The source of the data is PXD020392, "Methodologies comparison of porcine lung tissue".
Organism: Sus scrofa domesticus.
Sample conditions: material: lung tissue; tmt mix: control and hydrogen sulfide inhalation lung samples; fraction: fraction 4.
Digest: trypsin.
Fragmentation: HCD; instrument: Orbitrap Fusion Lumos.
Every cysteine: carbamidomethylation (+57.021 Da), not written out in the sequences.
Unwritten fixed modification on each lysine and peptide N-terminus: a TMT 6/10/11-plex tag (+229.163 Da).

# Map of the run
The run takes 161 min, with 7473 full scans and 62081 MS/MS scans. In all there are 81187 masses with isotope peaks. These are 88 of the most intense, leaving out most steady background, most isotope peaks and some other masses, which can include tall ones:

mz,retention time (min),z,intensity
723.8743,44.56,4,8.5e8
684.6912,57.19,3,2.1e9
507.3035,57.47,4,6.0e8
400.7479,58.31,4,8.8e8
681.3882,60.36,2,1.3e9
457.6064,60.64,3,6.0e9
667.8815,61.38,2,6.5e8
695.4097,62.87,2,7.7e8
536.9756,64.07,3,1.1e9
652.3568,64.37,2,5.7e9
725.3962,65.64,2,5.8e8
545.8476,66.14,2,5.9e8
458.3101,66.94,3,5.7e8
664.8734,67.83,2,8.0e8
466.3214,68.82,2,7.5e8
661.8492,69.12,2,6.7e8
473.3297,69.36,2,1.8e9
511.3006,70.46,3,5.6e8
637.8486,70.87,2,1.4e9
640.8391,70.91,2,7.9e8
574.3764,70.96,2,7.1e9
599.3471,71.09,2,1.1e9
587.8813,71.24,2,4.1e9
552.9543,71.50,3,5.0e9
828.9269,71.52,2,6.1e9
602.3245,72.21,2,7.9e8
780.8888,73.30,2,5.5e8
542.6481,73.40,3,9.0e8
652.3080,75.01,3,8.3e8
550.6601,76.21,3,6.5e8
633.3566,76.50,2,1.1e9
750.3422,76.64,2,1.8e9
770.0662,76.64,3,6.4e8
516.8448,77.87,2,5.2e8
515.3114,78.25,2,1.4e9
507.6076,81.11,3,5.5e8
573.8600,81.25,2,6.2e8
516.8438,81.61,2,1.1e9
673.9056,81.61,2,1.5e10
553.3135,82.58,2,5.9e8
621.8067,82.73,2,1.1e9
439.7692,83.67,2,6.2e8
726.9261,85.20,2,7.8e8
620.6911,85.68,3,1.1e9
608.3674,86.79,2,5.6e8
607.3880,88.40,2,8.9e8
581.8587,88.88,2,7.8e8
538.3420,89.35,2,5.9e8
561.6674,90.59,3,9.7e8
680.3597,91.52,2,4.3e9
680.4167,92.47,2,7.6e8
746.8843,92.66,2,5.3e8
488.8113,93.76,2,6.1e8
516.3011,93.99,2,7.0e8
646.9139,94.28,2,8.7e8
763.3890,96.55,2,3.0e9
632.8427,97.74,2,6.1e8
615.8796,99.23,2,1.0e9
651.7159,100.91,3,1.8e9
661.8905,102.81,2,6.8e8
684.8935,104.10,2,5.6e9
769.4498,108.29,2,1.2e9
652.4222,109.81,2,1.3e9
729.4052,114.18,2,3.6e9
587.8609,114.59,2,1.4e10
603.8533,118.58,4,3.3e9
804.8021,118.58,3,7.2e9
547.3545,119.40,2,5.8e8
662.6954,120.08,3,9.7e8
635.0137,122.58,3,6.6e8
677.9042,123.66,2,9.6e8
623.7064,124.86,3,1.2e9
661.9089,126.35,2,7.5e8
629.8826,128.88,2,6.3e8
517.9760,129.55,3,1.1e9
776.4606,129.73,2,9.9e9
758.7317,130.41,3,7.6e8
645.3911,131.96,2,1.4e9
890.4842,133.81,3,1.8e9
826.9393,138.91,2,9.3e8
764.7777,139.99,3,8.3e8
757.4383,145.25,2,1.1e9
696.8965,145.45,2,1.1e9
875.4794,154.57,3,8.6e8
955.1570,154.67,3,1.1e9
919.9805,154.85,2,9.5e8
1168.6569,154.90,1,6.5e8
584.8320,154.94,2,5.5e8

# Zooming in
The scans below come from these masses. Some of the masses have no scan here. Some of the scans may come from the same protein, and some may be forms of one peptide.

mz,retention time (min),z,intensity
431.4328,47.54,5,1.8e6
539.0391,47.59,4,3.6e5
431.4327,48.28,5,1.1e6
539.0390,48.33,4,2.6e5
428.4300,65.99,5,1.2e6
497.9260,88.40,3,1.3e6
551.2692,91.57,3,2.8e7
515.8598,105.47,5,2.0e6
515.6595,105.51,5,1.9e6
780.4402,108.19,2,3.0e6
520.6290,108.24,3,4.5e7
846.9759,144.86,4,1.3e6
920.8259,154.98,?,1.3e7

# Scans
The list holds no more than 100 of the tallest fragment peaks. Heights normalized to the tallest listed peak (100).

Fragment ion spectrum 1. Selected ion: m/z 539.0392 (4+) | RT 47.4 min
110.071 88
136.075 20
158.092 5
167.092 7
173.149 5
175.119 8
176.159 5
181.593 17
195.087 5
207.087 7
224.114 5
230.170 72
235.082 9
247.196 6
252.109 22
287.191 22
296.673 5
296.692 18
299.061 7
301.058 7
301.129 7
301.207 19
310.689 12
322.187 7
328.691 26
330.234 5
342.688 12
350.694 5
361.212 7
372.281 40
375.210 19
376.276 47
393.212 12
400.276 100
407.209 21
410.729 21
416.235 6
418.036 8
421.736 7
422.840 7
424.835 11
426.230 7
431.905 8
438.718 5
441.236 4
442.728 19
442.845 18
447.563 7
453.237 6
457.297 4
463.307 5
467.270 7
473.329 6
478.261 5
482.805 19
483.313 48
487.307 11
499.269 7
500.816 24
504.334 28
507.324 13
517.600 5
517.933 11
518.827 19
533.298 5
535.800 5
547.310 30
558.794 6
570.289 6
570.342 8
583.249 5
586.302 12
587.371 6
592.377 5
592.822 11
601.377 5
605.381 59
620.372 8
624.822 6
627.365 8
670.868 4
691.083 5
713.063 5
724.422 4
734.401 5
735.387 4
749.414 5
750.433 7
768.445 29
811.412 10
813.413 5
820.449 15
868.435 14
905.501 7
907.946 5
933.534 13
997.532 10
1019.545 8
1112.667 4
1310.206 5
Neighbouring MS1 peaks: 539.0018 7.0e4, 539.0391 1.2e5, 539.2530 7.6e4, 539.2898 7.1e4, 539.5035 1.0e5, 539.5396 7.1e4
Peptide call: AVM[Oxidation]HEALHNHYTQK
Confidence in the match: 0.99
From: IgG heavy chain (IGHG, L8B0V6)
Annotated peaks: 110.071 -> Imm-H; 136.075 -> Imm-Y; 224.114 -> HN-CO internal; 230.170 -> whole tag; 252.109 -> HN internal; 301.129 -> HY internal; 301.207 -> b1; 322.187 -> ALH internal; 342.688 -> b4^2; 372.281 -> a2; 376.276 -> y1; 400.276 -> b2; 407.209 -> b5^2; 442.728 -> b6^2; 483.313 -> b3-CH4SO; 487.307 -> y2-NH3; 499.269 -> b7^2; 504.334 -> y2; 547.310 -> b3; 558.794 -> b8-H2O^2; 570.289 -> y7-NH3^2; 587.371 -> y3-H2O; 605.381 -> y3; 620.372 -> b4-CH4SO; 624.822 -> b9^2; 670.868 -> y9^2; 735.387 -> y10^2; 749.414 -> b5-CH4SO; 750.433 -> y4-H2O; 768.445 -> y4; 813.413 -> b5; 820.449 -> b6-CH4SO; 868.435 -> y12-H2O^2; 905.501 -> y5; 933.534 -> b7-CH4SO; 997.532 -> b7; 1019.545 -> y6

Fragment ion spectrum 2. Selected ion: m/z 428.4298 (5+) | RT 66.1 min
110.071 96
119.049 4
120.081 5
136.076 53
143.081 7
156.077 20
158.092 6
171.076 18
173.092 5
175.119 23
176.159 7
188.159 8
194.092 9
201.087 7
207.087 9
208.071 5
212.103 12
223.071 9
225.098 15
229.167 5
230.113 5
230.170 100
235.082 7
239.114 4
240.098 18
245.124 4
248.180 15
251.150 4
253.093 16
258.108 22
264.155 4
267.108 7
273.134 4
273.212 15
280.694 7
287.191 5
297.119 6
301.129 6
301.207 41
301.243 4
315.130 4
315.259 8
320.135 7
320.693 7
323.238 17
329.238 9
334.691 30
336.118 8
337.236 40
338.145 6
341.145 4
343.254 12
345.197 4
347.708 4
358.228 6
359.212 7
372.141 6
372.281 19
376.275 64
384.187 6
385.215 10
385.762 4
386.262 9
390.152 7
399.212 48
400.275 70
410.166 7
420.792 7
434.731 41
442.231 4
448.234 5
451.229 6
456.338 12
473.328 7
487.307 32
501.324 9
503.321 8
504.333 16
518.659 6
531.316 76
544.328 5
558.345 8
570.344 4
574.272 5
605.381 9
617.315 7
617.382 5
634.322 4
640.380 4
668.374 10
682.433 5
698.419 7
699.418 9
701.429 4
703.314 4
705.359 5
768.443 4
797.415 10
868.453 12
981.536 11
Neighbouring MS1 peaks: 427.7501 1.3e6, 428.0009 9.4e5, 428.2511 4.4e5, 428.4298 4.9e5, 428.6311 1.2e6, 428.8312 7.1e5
Peptide call: AVMHEALHNHYTEK
Confidence in the match: 0.99
From: IgG heavy chain (IGHG, L8B0V6) (or a close relative)
Annotated peaks: 110.071 -> Imm-H; 136.076 -> Imm-Y; 173.092 -> EA-CO internal; 201.087 -> EA internal; 230.170 -> whole tag; 239.114 -> HE-CO internal; 251.150 -> LH internal; 267.108 -> HE internal; 273.134 -> HY-CO internal; 273.212 -> a1; 301.129 -> HY internal; 301.207 -> b1; 320.135 -> HEA-H2O internal; 334.691 -> b4^2; 338.145 -> HEA internal; 372.281 -> a2; 376.275 -> y1; 385.215 -> y4^2; 399.212 -> b5^2; 400.275 -> b2; 434.731 -> b6^2; 451.229 -> HEAL internal; 487.307 -> y2-H2O; 503.321 -> a3; 531.316 -> b3; 640.380 -> a4; 668.374 -> b4; 797.415 -> b5; 868.453 -> b6; 981.536 -> b7

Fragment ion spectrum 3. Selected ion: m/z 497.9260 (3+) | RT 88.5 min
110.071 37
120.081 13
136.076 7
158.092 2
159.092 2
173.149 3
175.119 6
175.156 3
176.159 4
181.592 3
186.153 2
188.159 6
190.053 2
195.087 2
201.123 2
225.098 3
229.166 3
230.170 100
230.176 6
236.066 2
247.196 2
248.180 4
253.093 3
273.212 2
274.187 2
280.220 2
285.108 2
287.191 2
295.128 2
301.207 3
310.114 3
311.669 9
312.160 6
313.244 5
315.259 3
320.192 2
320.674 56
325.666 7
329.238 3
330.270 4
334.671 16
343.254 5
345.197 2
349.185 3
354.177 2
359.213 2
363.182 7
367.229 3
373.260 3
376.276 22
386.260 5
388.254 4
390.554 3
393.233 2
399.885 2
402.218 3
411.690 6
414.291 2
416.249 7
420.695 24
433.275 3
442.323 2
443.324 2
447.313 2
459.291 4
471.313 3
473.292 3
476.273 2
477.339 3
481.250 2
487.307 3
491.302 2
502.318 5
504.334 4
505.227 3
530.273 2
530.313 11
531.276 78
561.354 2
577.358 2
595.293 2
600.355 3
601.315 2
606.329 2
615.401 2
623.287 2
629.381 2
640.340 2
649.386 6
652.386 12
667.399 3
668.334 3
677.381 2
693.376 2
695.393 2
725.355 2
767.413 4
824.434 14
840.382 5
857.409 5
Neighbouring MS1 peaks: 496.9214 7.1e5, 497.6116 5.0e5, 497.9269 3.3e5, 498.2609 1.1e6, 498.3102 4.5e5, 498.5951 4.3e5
Peptide call: WDHGDKFE
Confidence in the match: 0.98
From: IgG heavy chain (IGHG, L8B0V6)
Annotated peaks: 110.071 -> Imm-H; 120.081 -> Imm-F; 159.092 -> Imm-W; 230.170 -> whole tag; 295.128 -> y2; 310.114 -> DHG internal; 325.666 -> b3-H2O^2; 334.671 -> b3^2; 354.177 -> b4-H2O^2; 363.182 -> b4^2; 388.254 -> a1; 411.690 -> b5-H2O^2; 416.249 -> b1; 420.695 -> b5^2; 481.250 -> y6^2; 530.313 -> GDK internal; 531.276 -> b2; 640.340 -> a3; 652.386 -> y3; 668.334 -> b3; 677.381 -> GDKF internal; 725.355 -> b4; 767.413 -> y4; 824.434 -> y5; 840.382 -> b5

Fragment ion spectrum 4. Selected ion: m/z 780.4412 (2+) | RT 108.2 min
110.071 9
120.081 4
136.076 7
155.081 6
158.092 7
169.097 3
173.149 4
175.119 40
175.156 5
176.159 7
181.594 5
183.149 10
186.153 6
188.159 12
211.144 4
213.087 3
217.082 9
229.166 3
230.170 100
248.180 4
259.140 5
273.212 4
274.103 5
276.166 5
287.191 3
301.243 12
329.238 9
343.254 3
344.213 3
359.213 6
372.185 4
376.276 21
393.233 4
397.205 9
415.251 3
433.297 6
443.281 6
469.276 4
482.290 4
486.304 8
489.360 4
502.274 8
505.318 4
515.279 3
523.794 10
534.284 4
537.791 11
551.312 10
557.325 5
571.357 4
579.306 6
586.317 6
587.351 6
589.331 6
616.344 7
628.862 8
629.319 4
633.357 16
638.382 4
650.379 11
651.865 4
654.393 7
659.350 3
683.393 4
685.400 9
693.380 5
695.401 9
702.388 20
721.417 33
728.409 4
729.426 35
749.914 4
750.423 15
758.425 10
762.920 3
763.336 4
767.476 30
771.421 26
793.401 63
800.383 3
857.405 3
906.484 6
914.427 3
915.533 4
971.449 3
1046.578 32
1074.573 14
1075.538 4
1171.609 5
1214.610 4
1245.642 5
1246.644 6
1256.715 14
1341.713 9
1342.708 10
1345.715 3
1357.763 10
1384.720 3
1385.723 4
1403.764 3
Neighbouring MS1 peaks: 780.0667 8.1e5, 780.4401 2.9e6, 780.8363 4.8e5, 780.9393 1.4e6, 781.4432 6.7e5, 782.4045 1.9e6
Peptide call: VNNVDLPAPITR, carrying a sodium ion in place of a proton (+21.982 Da) at an undetermined site
Confidence in the match: 0.90
From: IgG heavy chain (IGHG, L8B0V6)
Annotated peaks: 158.092 -> y1-NH3; 175.119 -> y1; 230.170 -> whole tag; 259.140 -> y2-NH3; 276.166 -> y2; 301.243 -> a1; 329.238 -> b1; 443.281 -> b2; 469.276 -> y4-NH3; 486.304 -> y4; 557.325 -> b3; 638.382 -> b4-H2O; 654.393 -> y6; 767.476 -> y7; 793.401 -> b5; 906.484 -> b6; 1046.578 -> a8; 1074.573 -> b8; 1214.610 -> y11-NH3

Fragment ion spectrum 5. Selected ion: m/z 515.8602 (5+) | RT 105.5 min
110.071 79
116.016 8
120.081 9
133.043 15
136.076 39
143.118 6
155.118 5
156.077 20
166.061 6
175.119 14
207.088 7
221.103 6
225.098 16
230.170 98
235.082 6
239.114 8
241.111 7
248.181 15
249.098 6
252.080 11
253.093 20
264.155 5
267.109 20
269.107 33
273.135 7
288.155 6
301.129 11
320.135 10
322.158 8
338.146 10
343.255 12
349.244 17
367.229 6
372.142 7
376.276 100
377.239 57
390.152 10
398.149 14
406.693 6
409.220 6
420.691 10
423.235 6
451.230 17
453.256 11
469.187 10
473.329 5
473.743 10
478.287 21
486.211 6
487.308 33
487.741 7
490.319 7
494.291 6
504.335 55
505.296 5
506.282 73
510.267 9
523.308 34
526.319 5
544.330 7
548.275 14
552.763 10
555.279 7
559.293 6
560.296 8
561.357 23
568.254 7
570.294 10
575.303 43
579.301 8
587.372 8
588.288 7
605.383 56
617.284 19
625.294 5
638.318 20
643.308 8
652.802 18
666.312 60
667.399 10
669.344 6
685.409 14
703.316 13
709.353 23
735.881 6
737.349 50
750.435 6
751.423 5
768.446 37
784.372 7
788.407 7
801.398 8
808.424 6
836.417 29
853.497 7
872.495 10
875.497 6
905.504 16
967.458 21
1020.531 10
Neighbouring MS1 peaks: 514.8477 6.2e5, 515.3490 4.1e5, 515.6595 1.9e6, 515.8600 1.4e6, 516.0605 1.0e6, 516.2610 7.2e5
Peptide call: FECAVMHEALHN[Deamidated]HYTQK at M+1
Confidence in the match: 0.90
From: IgG heavy chain (IGHG, L8B0V6)
Annotated peaks: 110.071 -> Imm-H; 120.081 -> Imm-F; 133.043 -> Imm-C(cam); 136.076 -> Imm-Y; 225.098 -> HN[Deamidated]-CO internal; 230.170 -> whole tag; 239.114 -> HE-CO internal; 241.111 -> MH-CO internal; 249.098 -> HE-H2O internal; 253.093 -> HN[Deamidated] internal; 267.109 -> HE internal; 269.107 -> MH internal; 273.135 -> HY-CO internal; 301.129 -> HY internal; 320.135 -> HEA-H2O internal; 338.146 -> HEA internal; 349.244 -> a1; 376.276 -> y1; 377.239 -> b1; 390.152 -> HN[Deamidated]H internal; 398.149 -> MHE internal; 451.230 -> HEAL internal; 453.256 -> y5^2; 469.187 -> MHEA internal; 478.287 -> a2; 487.308 -> y2-NH3; 504.335 -> y2; 506.282 -> b2; 552.763 -> b7^2; 570.294 -> y7-H2O^2; 579.301 -> y7^2; 587.372 -> y3-H2O; 605.383 -> y3; 617.284 -> b8^2; 638.318 -> a3; 652.802 -> b9^2; 666.312 -> b3; 709.353 -> a4; 735.881 -> y10^2; 737.349 -> b4; 750.435 -> y4-H2O; 751.423 -> y4-NH3; 768.446 -> y4; 808.424 -> a5; 836.417 -> b5; 905.504 -> y5; 967.458 -> b6; 1020.531 -> y6

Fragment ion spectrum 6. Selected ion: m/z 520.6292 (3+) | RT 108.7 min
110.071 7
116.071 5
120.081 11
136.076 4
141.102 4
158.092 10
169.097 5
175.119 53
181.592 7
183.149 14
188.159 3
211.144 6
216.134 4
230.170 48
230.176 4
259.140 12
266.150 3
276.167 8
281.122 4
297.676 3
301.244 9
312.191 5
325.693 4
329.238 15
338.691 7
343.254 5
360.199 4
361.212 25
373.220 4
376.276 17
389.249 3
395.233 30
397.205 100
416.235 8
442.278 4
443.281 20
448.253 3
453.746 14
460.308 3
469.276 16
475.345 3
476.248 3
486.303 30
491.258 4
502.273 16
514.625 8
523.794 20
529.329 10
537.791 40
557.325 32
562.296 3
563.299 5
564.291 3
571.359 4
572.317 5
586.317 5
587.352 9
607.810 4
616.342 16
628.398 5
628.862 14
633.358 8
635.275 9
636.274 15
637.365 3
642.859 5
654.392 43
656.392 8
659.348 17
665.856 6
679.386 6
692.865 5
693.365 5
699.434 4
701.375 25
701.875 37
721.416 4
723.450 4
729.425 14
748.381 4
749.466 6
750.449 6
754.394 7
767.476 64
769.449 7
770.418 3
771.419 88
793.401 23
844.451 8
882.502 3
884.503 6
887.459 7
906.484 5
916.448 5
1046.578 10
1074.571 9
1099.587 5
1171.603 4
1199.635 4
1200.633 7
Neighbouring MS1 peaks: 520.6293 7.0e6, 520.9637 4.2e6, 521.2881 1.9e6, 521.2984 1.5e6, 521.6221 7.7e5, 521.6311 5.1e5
The same neutral mass as scan 4, at another charge. Shared peaks include that scan's b5, b6, b8, y1, y2, y4, y6 and y7.
Peptide call: VNNVDLPAPITR plus a sodium ion in place of a proton (+21.982 Da), site not determined
Confidence in the match: 0.90
From: IgG heavy chain (IGHG, L8B0V6)
Annotated peaks: 158.092 -> y1-NH3; 175.119 -> y1; 230.170 -> whole tag; 259.140 -> y2-NH3; 266.150 -> PAP internal; 276.167 -> y2; 301.244 -> a1; 312.191 -> PIT internal; 329.238 -> b1; 389.249 -> y3; 443.281 -> b2; 469.276 -> y4-NH3; 486.303 -> y4; 514.625 -> p-H2O^3; 529.329 -> a3; 557.325 -> b3; 607.810 -> y11-NH3^2; 628.398 -> a4; 637.365 -> y6-NH3; 654.392 -> y6; 656.392 -> b4; 749.466 -> y7-H2O; 750.449 -> y7-NH3; 767.476 -> y7; 793.401 -> b5; 887.459 -> y8-NH3; 906.484 -> b6; 1046.578 -> a8; 1074.571 -> b8; 1099.587 -> y10-H2O

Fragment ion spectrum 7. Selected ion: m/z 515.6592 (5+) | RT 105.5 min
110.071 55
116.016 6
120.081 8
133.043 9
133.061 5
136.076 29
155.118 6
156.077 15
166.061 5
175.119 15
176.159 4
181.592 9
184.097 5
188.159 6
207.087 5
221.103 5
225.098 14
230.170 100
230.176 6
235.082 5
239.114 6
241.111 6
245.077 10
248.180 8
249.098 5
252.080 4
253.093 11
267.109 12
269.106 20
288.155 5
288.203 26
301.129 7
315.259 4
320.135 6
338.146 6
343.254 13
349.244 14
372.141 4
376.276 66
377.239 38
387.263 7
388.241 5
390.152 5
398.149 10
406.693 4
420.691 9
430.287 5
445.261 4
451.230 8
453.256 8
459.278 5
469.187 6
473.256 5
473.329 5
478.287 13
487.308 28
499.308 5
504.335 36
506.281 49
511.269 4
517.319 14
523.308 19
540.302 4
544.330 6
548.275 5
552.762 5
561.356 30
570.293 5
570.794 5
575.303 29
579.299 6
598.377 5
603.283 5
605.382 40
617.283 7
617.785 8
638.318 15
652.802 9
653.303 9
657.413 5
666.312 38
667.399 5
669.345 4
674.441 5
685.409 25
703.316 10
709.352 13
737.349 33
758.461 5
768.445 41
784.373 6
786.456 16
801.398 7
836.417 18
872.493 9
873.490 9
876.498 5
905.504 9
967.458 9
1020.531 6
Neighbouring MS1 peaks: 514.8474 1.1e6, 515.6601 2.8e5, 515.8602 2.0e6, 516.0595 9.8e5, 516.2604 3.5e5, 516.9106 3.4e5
Relative to scan 1, this peptide measures about 421.13 Da heavier. Shared peaks include scan 1's y1, y2, y3, y4 and y5.
Peptide call: FECAVMHEALHN[Deamidated]HYTQK
Confidence in the match: 0.90
From: IgG heavy chain (IGHG, L8B0V6)
Annotated peaks: 110.071 -> Imm-H; 120.081 -> Imm-F; 133.043 -> Imm-C(cam); 136.076 -> Imm-Y; 225.098 -> HN[Deamidated]-CO internal; 230.170 -> whole tag; 239.114 -> HE-CO internal; 241.111 -> MH-CO internal; 249.098 -> HE-H2O internal; 253.093 -> HN[Deamidated] internal; 267.109 -> HE internal; 269.106 -> MH internal; 301.129 -> HY internal; 320.135 -> HEA-H2O internal; 338.146 -> HEA internal; 349.244 -> a1; 376.276 -> y1; 377.239 -> b1; 390.152 -> HN[Deamidated]H internal; 398.149 -> MHE internal; 451.230 -> HEAL internal; 453.256 -> y5^2; 469.187 -> MHEA internal; 478.287 -> a2; 487.308 -> y2-NH3; 504.335 -> y2; 506.281 -> b2; 552.762 -> b7^2; 570.293 -> y7-H2O^2; 570.794 -> y7-H2O^2+i; 579.299 -> y7^2; 605.382 -> y3; 617.283 -> b8^2; 617.785 -> b8^2+i; 638.318 -> a3; 652.802 -> b9^2; 653.303 -> b9^2+i; 666.312 -> b3; 709.352 -> a4; 737.349 -> b4; 768.445 -> y4; 836.417 -> b5; 905.504 -> y5; 967.458 -> b6; 1020.531 -> y6

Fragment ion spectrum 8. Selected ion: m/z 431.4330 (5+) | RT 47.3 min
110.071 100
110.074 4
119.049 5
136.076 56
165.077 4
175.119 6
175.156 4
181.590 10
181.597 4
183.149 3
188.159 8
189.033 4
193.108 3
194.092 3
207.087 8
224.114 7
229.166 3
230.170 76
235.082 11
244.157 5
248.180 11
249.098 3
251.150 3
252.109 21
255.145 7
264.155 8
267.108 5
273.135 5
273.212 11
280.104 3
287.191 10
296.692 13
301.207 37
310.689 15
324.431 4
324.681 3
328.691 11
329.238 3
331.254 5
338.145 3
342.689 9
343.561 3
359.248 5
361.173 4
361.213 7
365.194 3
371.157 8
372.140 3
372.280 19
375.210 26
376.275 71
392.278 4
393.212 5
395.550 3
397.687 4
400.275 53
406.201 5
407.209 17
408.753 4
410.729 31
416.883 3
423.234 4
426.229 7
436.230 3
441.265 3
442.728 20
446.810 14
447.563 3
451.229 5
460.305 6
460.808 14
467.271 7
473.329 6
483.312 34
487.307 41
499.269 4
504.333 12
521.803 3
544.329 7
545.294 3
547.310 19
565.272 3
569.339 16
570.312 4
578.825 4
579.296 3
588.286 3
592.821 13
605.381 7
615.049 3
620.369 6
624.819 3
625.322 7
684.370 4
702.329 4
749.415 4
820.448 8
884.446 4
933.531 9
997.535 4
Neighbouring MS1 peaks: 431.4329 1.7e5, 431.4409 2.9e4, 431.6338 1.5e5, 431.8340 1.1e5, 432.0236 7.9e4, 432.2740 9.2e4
The same neutral mass as scan 1, in a different charge state and at about the same time. The peaks in common include that scan's b5^2, b6^2, b7, b7^2, b9^2, y1, y2 and y3.
Peptide call: AVM[Oxidation]HEALHNHYTQK
Confidence in the match: 0.99
From: IgG heavy chain (IGHG, L8B0V6)
Annotated peaks: 110.071 -> Imm-H; 136.076 -> Imm-Y; 224.114 -> HN-CO internal; 230.170 -> whole tag; 244.157 -> y2-NH3^2; 249.098 -> HE-H2O internal; 251.150 -> LH internal; 252.109 -> HN internal; 267.108 -> HE internal; 273.212 -> a1; 301.207 -> b1; 338.145 -> HEA internal; 342.689 -> b4^2; 359.248 -> y1-NH3; 365.194 -> LHN internal; 372.280 -> a2; 376.275 -> y1; 400.275 -> b2; 407.209 -> b5^2; 416.883 -> b9^3; 436.230 -> ALHN internal; 442.728 -> b6^2; 451.229 -> HEAL internal; 483.312 -> b3-CH4SO; 487.307 -> y2-NH3; 499.269 -> b7^2; 504.333 -> y2; 547.310 -> b3; 605.381 -> y3; 620.369 -> b4-CH4SO; 624.819 -> b9^2; 684.370 -> b4; 749.415 -> b5-CH4SO; 820.448 -> b6-CH4SO; 884.446 -> b6; 933.531 -> b7-CH4SO; 997.535 -> b7

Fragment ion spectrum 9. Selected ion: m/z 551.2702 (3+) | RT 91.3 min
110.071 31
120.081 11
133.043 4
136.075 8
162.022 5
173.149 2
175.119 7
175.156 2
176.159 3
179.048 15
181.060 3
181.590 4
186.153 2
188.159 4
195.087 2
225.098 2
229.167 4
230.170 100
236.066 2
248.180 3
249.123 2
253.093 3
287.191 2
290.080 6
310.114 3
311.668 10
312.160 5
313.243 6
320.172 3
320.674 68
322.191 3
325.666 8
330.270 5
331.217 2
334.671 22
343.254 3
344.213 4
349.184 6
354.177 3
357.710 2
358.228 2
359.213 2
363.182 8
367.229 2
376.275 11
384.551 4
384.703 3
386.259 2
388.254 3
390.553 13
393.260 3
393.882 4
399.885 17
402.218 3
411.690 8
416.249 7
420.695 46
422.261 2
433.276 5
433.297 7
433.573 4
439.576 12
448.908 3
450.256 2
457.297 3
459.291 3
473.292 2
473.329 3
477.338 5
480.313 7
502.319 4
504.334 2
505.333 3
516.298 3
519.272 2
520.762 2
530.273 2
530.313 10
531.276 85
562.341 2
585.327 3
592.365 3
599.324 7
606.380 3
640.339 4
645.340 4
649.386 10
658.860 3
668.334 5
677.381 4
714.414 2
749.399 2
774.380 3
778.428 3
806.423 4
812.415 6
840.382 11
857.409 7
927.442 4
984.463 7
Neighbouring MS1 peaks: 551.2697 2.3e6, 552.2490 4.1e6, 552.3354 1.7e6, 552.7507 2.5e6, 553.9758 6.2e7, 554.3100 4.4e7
Against scan 3, the neutral mass is about 160.03 Da heavier. Recurring here: that scan's b1, b2, b3, b3^2, b4^2, b5 and b5^2. Shifted by that mass: scan 3's y3 to 812.415 (y4 here), y4 to 927.442 (y5 here), y5 to 984.463 (y6 here).
Peptide call: WDHGDKFEC
Confidence in the match: 0.99
From: IgG heavy chain (IGHG, L8B0V6)
Annotated peaks: 110.071 -> Imm-H; 120.081 -> Imm-F; 133.043 -> Imm-C(cam); 179.048 -> y1; 230.170 -> whole tag; 290.080 -> y2-H2O; 310.114 -> DHG internal; 325.666 -> b3-H2O^2; 334.671 -> b3^2; 354.177 -> b4-H2O^2; 363.182 -> b4^2; 388.254 -> a1; 411.690 -> b5-H2O^2; 416.249 -> b1; 420.695 -> b5^2; 530.313 -> GDK internal; 531.276 -> b2; 599.324 -> b6^2; 640.339 -> a3; 668.334 -> b3; 677.381 -> GDKF internal; 749.399 -> DKFE internal; 812.415 -> y4; 840.382 -> b5; 927.442 -> y5; 984.463 -> y6

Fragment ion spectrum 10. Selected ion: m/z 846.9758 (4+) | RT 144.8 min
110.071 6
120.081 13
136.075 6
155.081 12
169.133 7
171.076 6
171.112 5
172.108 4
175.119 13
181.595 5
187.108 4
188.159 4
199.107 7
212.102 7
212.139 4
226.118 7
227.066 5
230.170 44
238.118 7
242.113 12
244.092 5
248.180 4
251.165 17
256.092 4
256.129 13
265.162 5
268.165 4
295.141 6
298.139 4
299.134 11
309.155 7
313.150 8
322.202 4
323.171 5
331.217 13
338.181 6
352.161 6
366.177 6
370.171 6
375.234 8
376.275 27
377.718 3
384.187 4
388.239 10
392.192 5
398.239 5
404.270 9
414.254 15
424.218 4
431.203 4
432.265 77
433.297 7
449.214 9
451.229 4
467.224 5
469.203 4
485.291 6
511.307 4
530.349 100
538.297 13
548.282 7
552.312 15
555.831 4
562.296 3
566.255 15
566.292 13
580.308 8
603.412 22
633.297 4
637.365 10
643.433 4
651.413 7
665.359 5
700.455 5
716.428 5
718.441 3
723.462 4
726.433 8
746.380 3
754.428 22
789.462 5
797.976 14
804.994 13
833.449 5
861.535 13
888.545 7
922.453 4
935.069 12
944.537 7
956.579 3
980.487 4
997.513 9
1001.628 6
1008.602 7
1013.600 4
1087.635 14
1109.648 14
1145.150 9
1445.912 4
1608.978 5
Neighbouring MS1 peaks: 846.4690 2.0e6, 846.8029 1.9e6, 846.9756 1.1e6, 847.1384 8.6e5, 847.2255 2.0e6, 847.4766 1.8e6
Peptide call: TTPPQQDVDGTFFLYSKLAVDKAR
Confidence in the match: 0.99
From: IgG heavy chain (IGHG, L8B0V6)
Annotated peaks: 120.081 -> Imm-F; 136.075 -> Imm-Y; 175.119 -> y1; 230.170 -> whole tag; 323.171 -> PPQ internal; 331.217 -> b1; 404.270 -> a2; 414.254 -> b2-H2O; 424.218 -> TPPQ internal; 432.265 -> b2; 451.229 -> PPQQ internal; 469.203 -> PQQD internal; 511.307 -> b3-H2O; 566.255 -> PPQQD internal; 603.412 -> y3; 718.441 -> y4; 723.462 -> y9^2; 726.433 -> a5; 754.428 -> b5; 804.994 -> y10^2; 861.535 -> y11^2; 888.545 -> y6; 935.069 -> y12^2; 980.487 -> b7-NH3; 997.513 -> b7; 1001.628 -> y7; 1008.602 -> y13^2; 1087.635 -> y15^2; 1145.150 -> y16^2; 1445.912 -> y9; 1608.978 -> y10

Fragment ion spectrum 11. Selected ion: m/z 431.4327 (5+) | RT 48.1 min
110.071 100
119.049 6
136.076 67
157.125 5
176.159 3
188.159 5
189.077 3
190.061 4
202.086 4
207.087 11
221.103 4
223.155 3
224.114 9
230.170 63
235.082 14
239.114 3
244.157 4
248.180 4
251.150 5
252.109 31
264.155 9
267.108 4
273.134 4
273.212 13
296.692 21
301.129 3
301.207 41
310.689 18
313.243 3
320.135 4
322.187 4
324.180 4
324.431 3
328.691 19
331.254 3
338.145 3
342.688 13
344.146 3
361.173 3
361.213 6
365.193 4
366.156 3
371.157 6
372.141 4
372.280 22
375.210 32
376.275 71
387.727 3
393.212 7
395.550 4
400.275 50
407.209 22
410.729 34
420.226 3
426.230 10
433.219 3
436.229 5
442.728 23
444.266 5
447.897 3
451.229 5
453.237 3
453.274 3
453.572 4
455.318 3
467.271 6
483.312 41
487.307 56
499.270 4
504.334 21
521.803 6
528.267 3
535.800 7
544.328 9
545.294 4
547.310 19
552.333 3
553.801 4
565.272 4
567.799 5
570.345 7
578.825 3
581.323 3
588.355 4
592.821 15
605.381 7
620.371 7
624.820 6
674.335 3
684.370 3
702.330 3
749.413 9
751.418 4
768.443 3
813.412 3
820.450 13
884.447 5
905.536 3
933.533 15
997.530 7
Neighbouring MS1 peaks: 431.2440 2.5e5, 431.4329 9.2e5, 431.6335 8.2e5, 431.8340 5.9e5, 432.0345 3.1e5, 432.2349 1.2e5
The same neutral mass as scan 1, in a different charge state. The peaks in common include scan 1's b6^2, b7, b7^2, b9^2, y1, y2, y3 and y4.
Peptide call: AVM[Oxidation]HEALHNHYTQK
Confidence in the match: 0.99
From: IgG heavy chain (IGHG, L8B0V6)
Annotated peaks: 110.071 -> Imm-H; 136.076 -> Imm-Y; 223.155 -> LH-CO internal; 224.114 -> HN-CO internal; 230.170 -> whole tag; 239.114 -> HE-CO internal; 244.157 -> y2-NH3^2; 251.150 -> LH internal; 252.109 -> HN internal; 267.108 -> HE internal; 273.134 -> HY-CO internal; 273.212 -> a1; 301.129 -> HY internal; 301.207 -> b1; 320.135 -> HEA-H2O internal; 322.187 -> ALH internal; 338.145 -> HEA internal; 342.688 -> b4^2; 365.193 -> LHN internal; 372.280 -> a2; 376.275 -> y1; 400.275 -> b2; 407.209 -> b5^2; 436.229 -> ALHN internal; 442.728 -> b6^2; 451.229 -> HEAL internal; 483.312 -> b3-CH4SO; 487.307 -> y2-NH3; 499.270 -> b7^2; 504.334 -> y2; 547.310 -> b3; 567.799 -> b8^2; 588.355 -> y3-NH3; 605.381 -> y3; 620.371 -> b4-CH4SO; 624.820 -> b9^2; 684.370 -> b4; 749.413 -> b5-CH4SO; 751.418 -> y4-NH3; 768.443 -> y4; 813.412 -> b5; 820.450 -> b6-CH4SO; 884.447 -> b6; 933.533 -> b7-CH4SO; 997.530 -> b7

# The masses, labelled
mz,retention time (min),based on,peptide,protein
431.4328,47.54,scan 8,AVM[Oxidation]HEALHNHYTQK,IGHG
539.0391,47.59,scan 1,AVM[Oxidation]HEALHNHYTQK,IGHG
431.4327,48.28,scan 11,AVM[Oxidation]HEALHNHYTQK,IGHG
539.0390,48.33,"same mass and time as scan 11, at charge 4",AVM[Oxidation]HEALHNHYTQK,IGHG
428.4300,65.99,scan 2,AVMHEALHNHYTEK,IGHG (or a close relative)
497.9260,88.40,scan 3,WDHGDKFE,IGHG
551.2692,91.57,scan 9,WDHGDKFEC,IGHG
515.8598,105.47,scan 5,FECAVMHEALHN[Deamidated]HYTQK at M+1,IGHG
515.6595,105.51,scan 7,FECAVMHEALHN[Deamidated]HYTQK,IGHG
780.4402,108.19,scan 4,"VNNVDLPAPITR, carrying a sodium ion in place of a proton (+21.982 Da) at an undetermined site",IGHG
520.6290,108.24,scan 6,"VNNVDLPAPITR plus a sodium ion in place of a proton (+21.982 Da), site not determined",IGHG
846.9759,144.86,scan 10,TTPPQQDVDGTFFLYSKLAVDKAR,IGHG
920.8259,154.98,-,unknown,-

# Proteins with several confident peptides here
- Scans 1, 2, 3, 4, 5, 6, 7, 8, 9, 10 and 11: 7 peptides of IgG heavy chain (IGHG, L8B0V6). These scans cover residues 348-359 and 420-466 of its 474 residues. 1 of the peptides could also come from a close relative.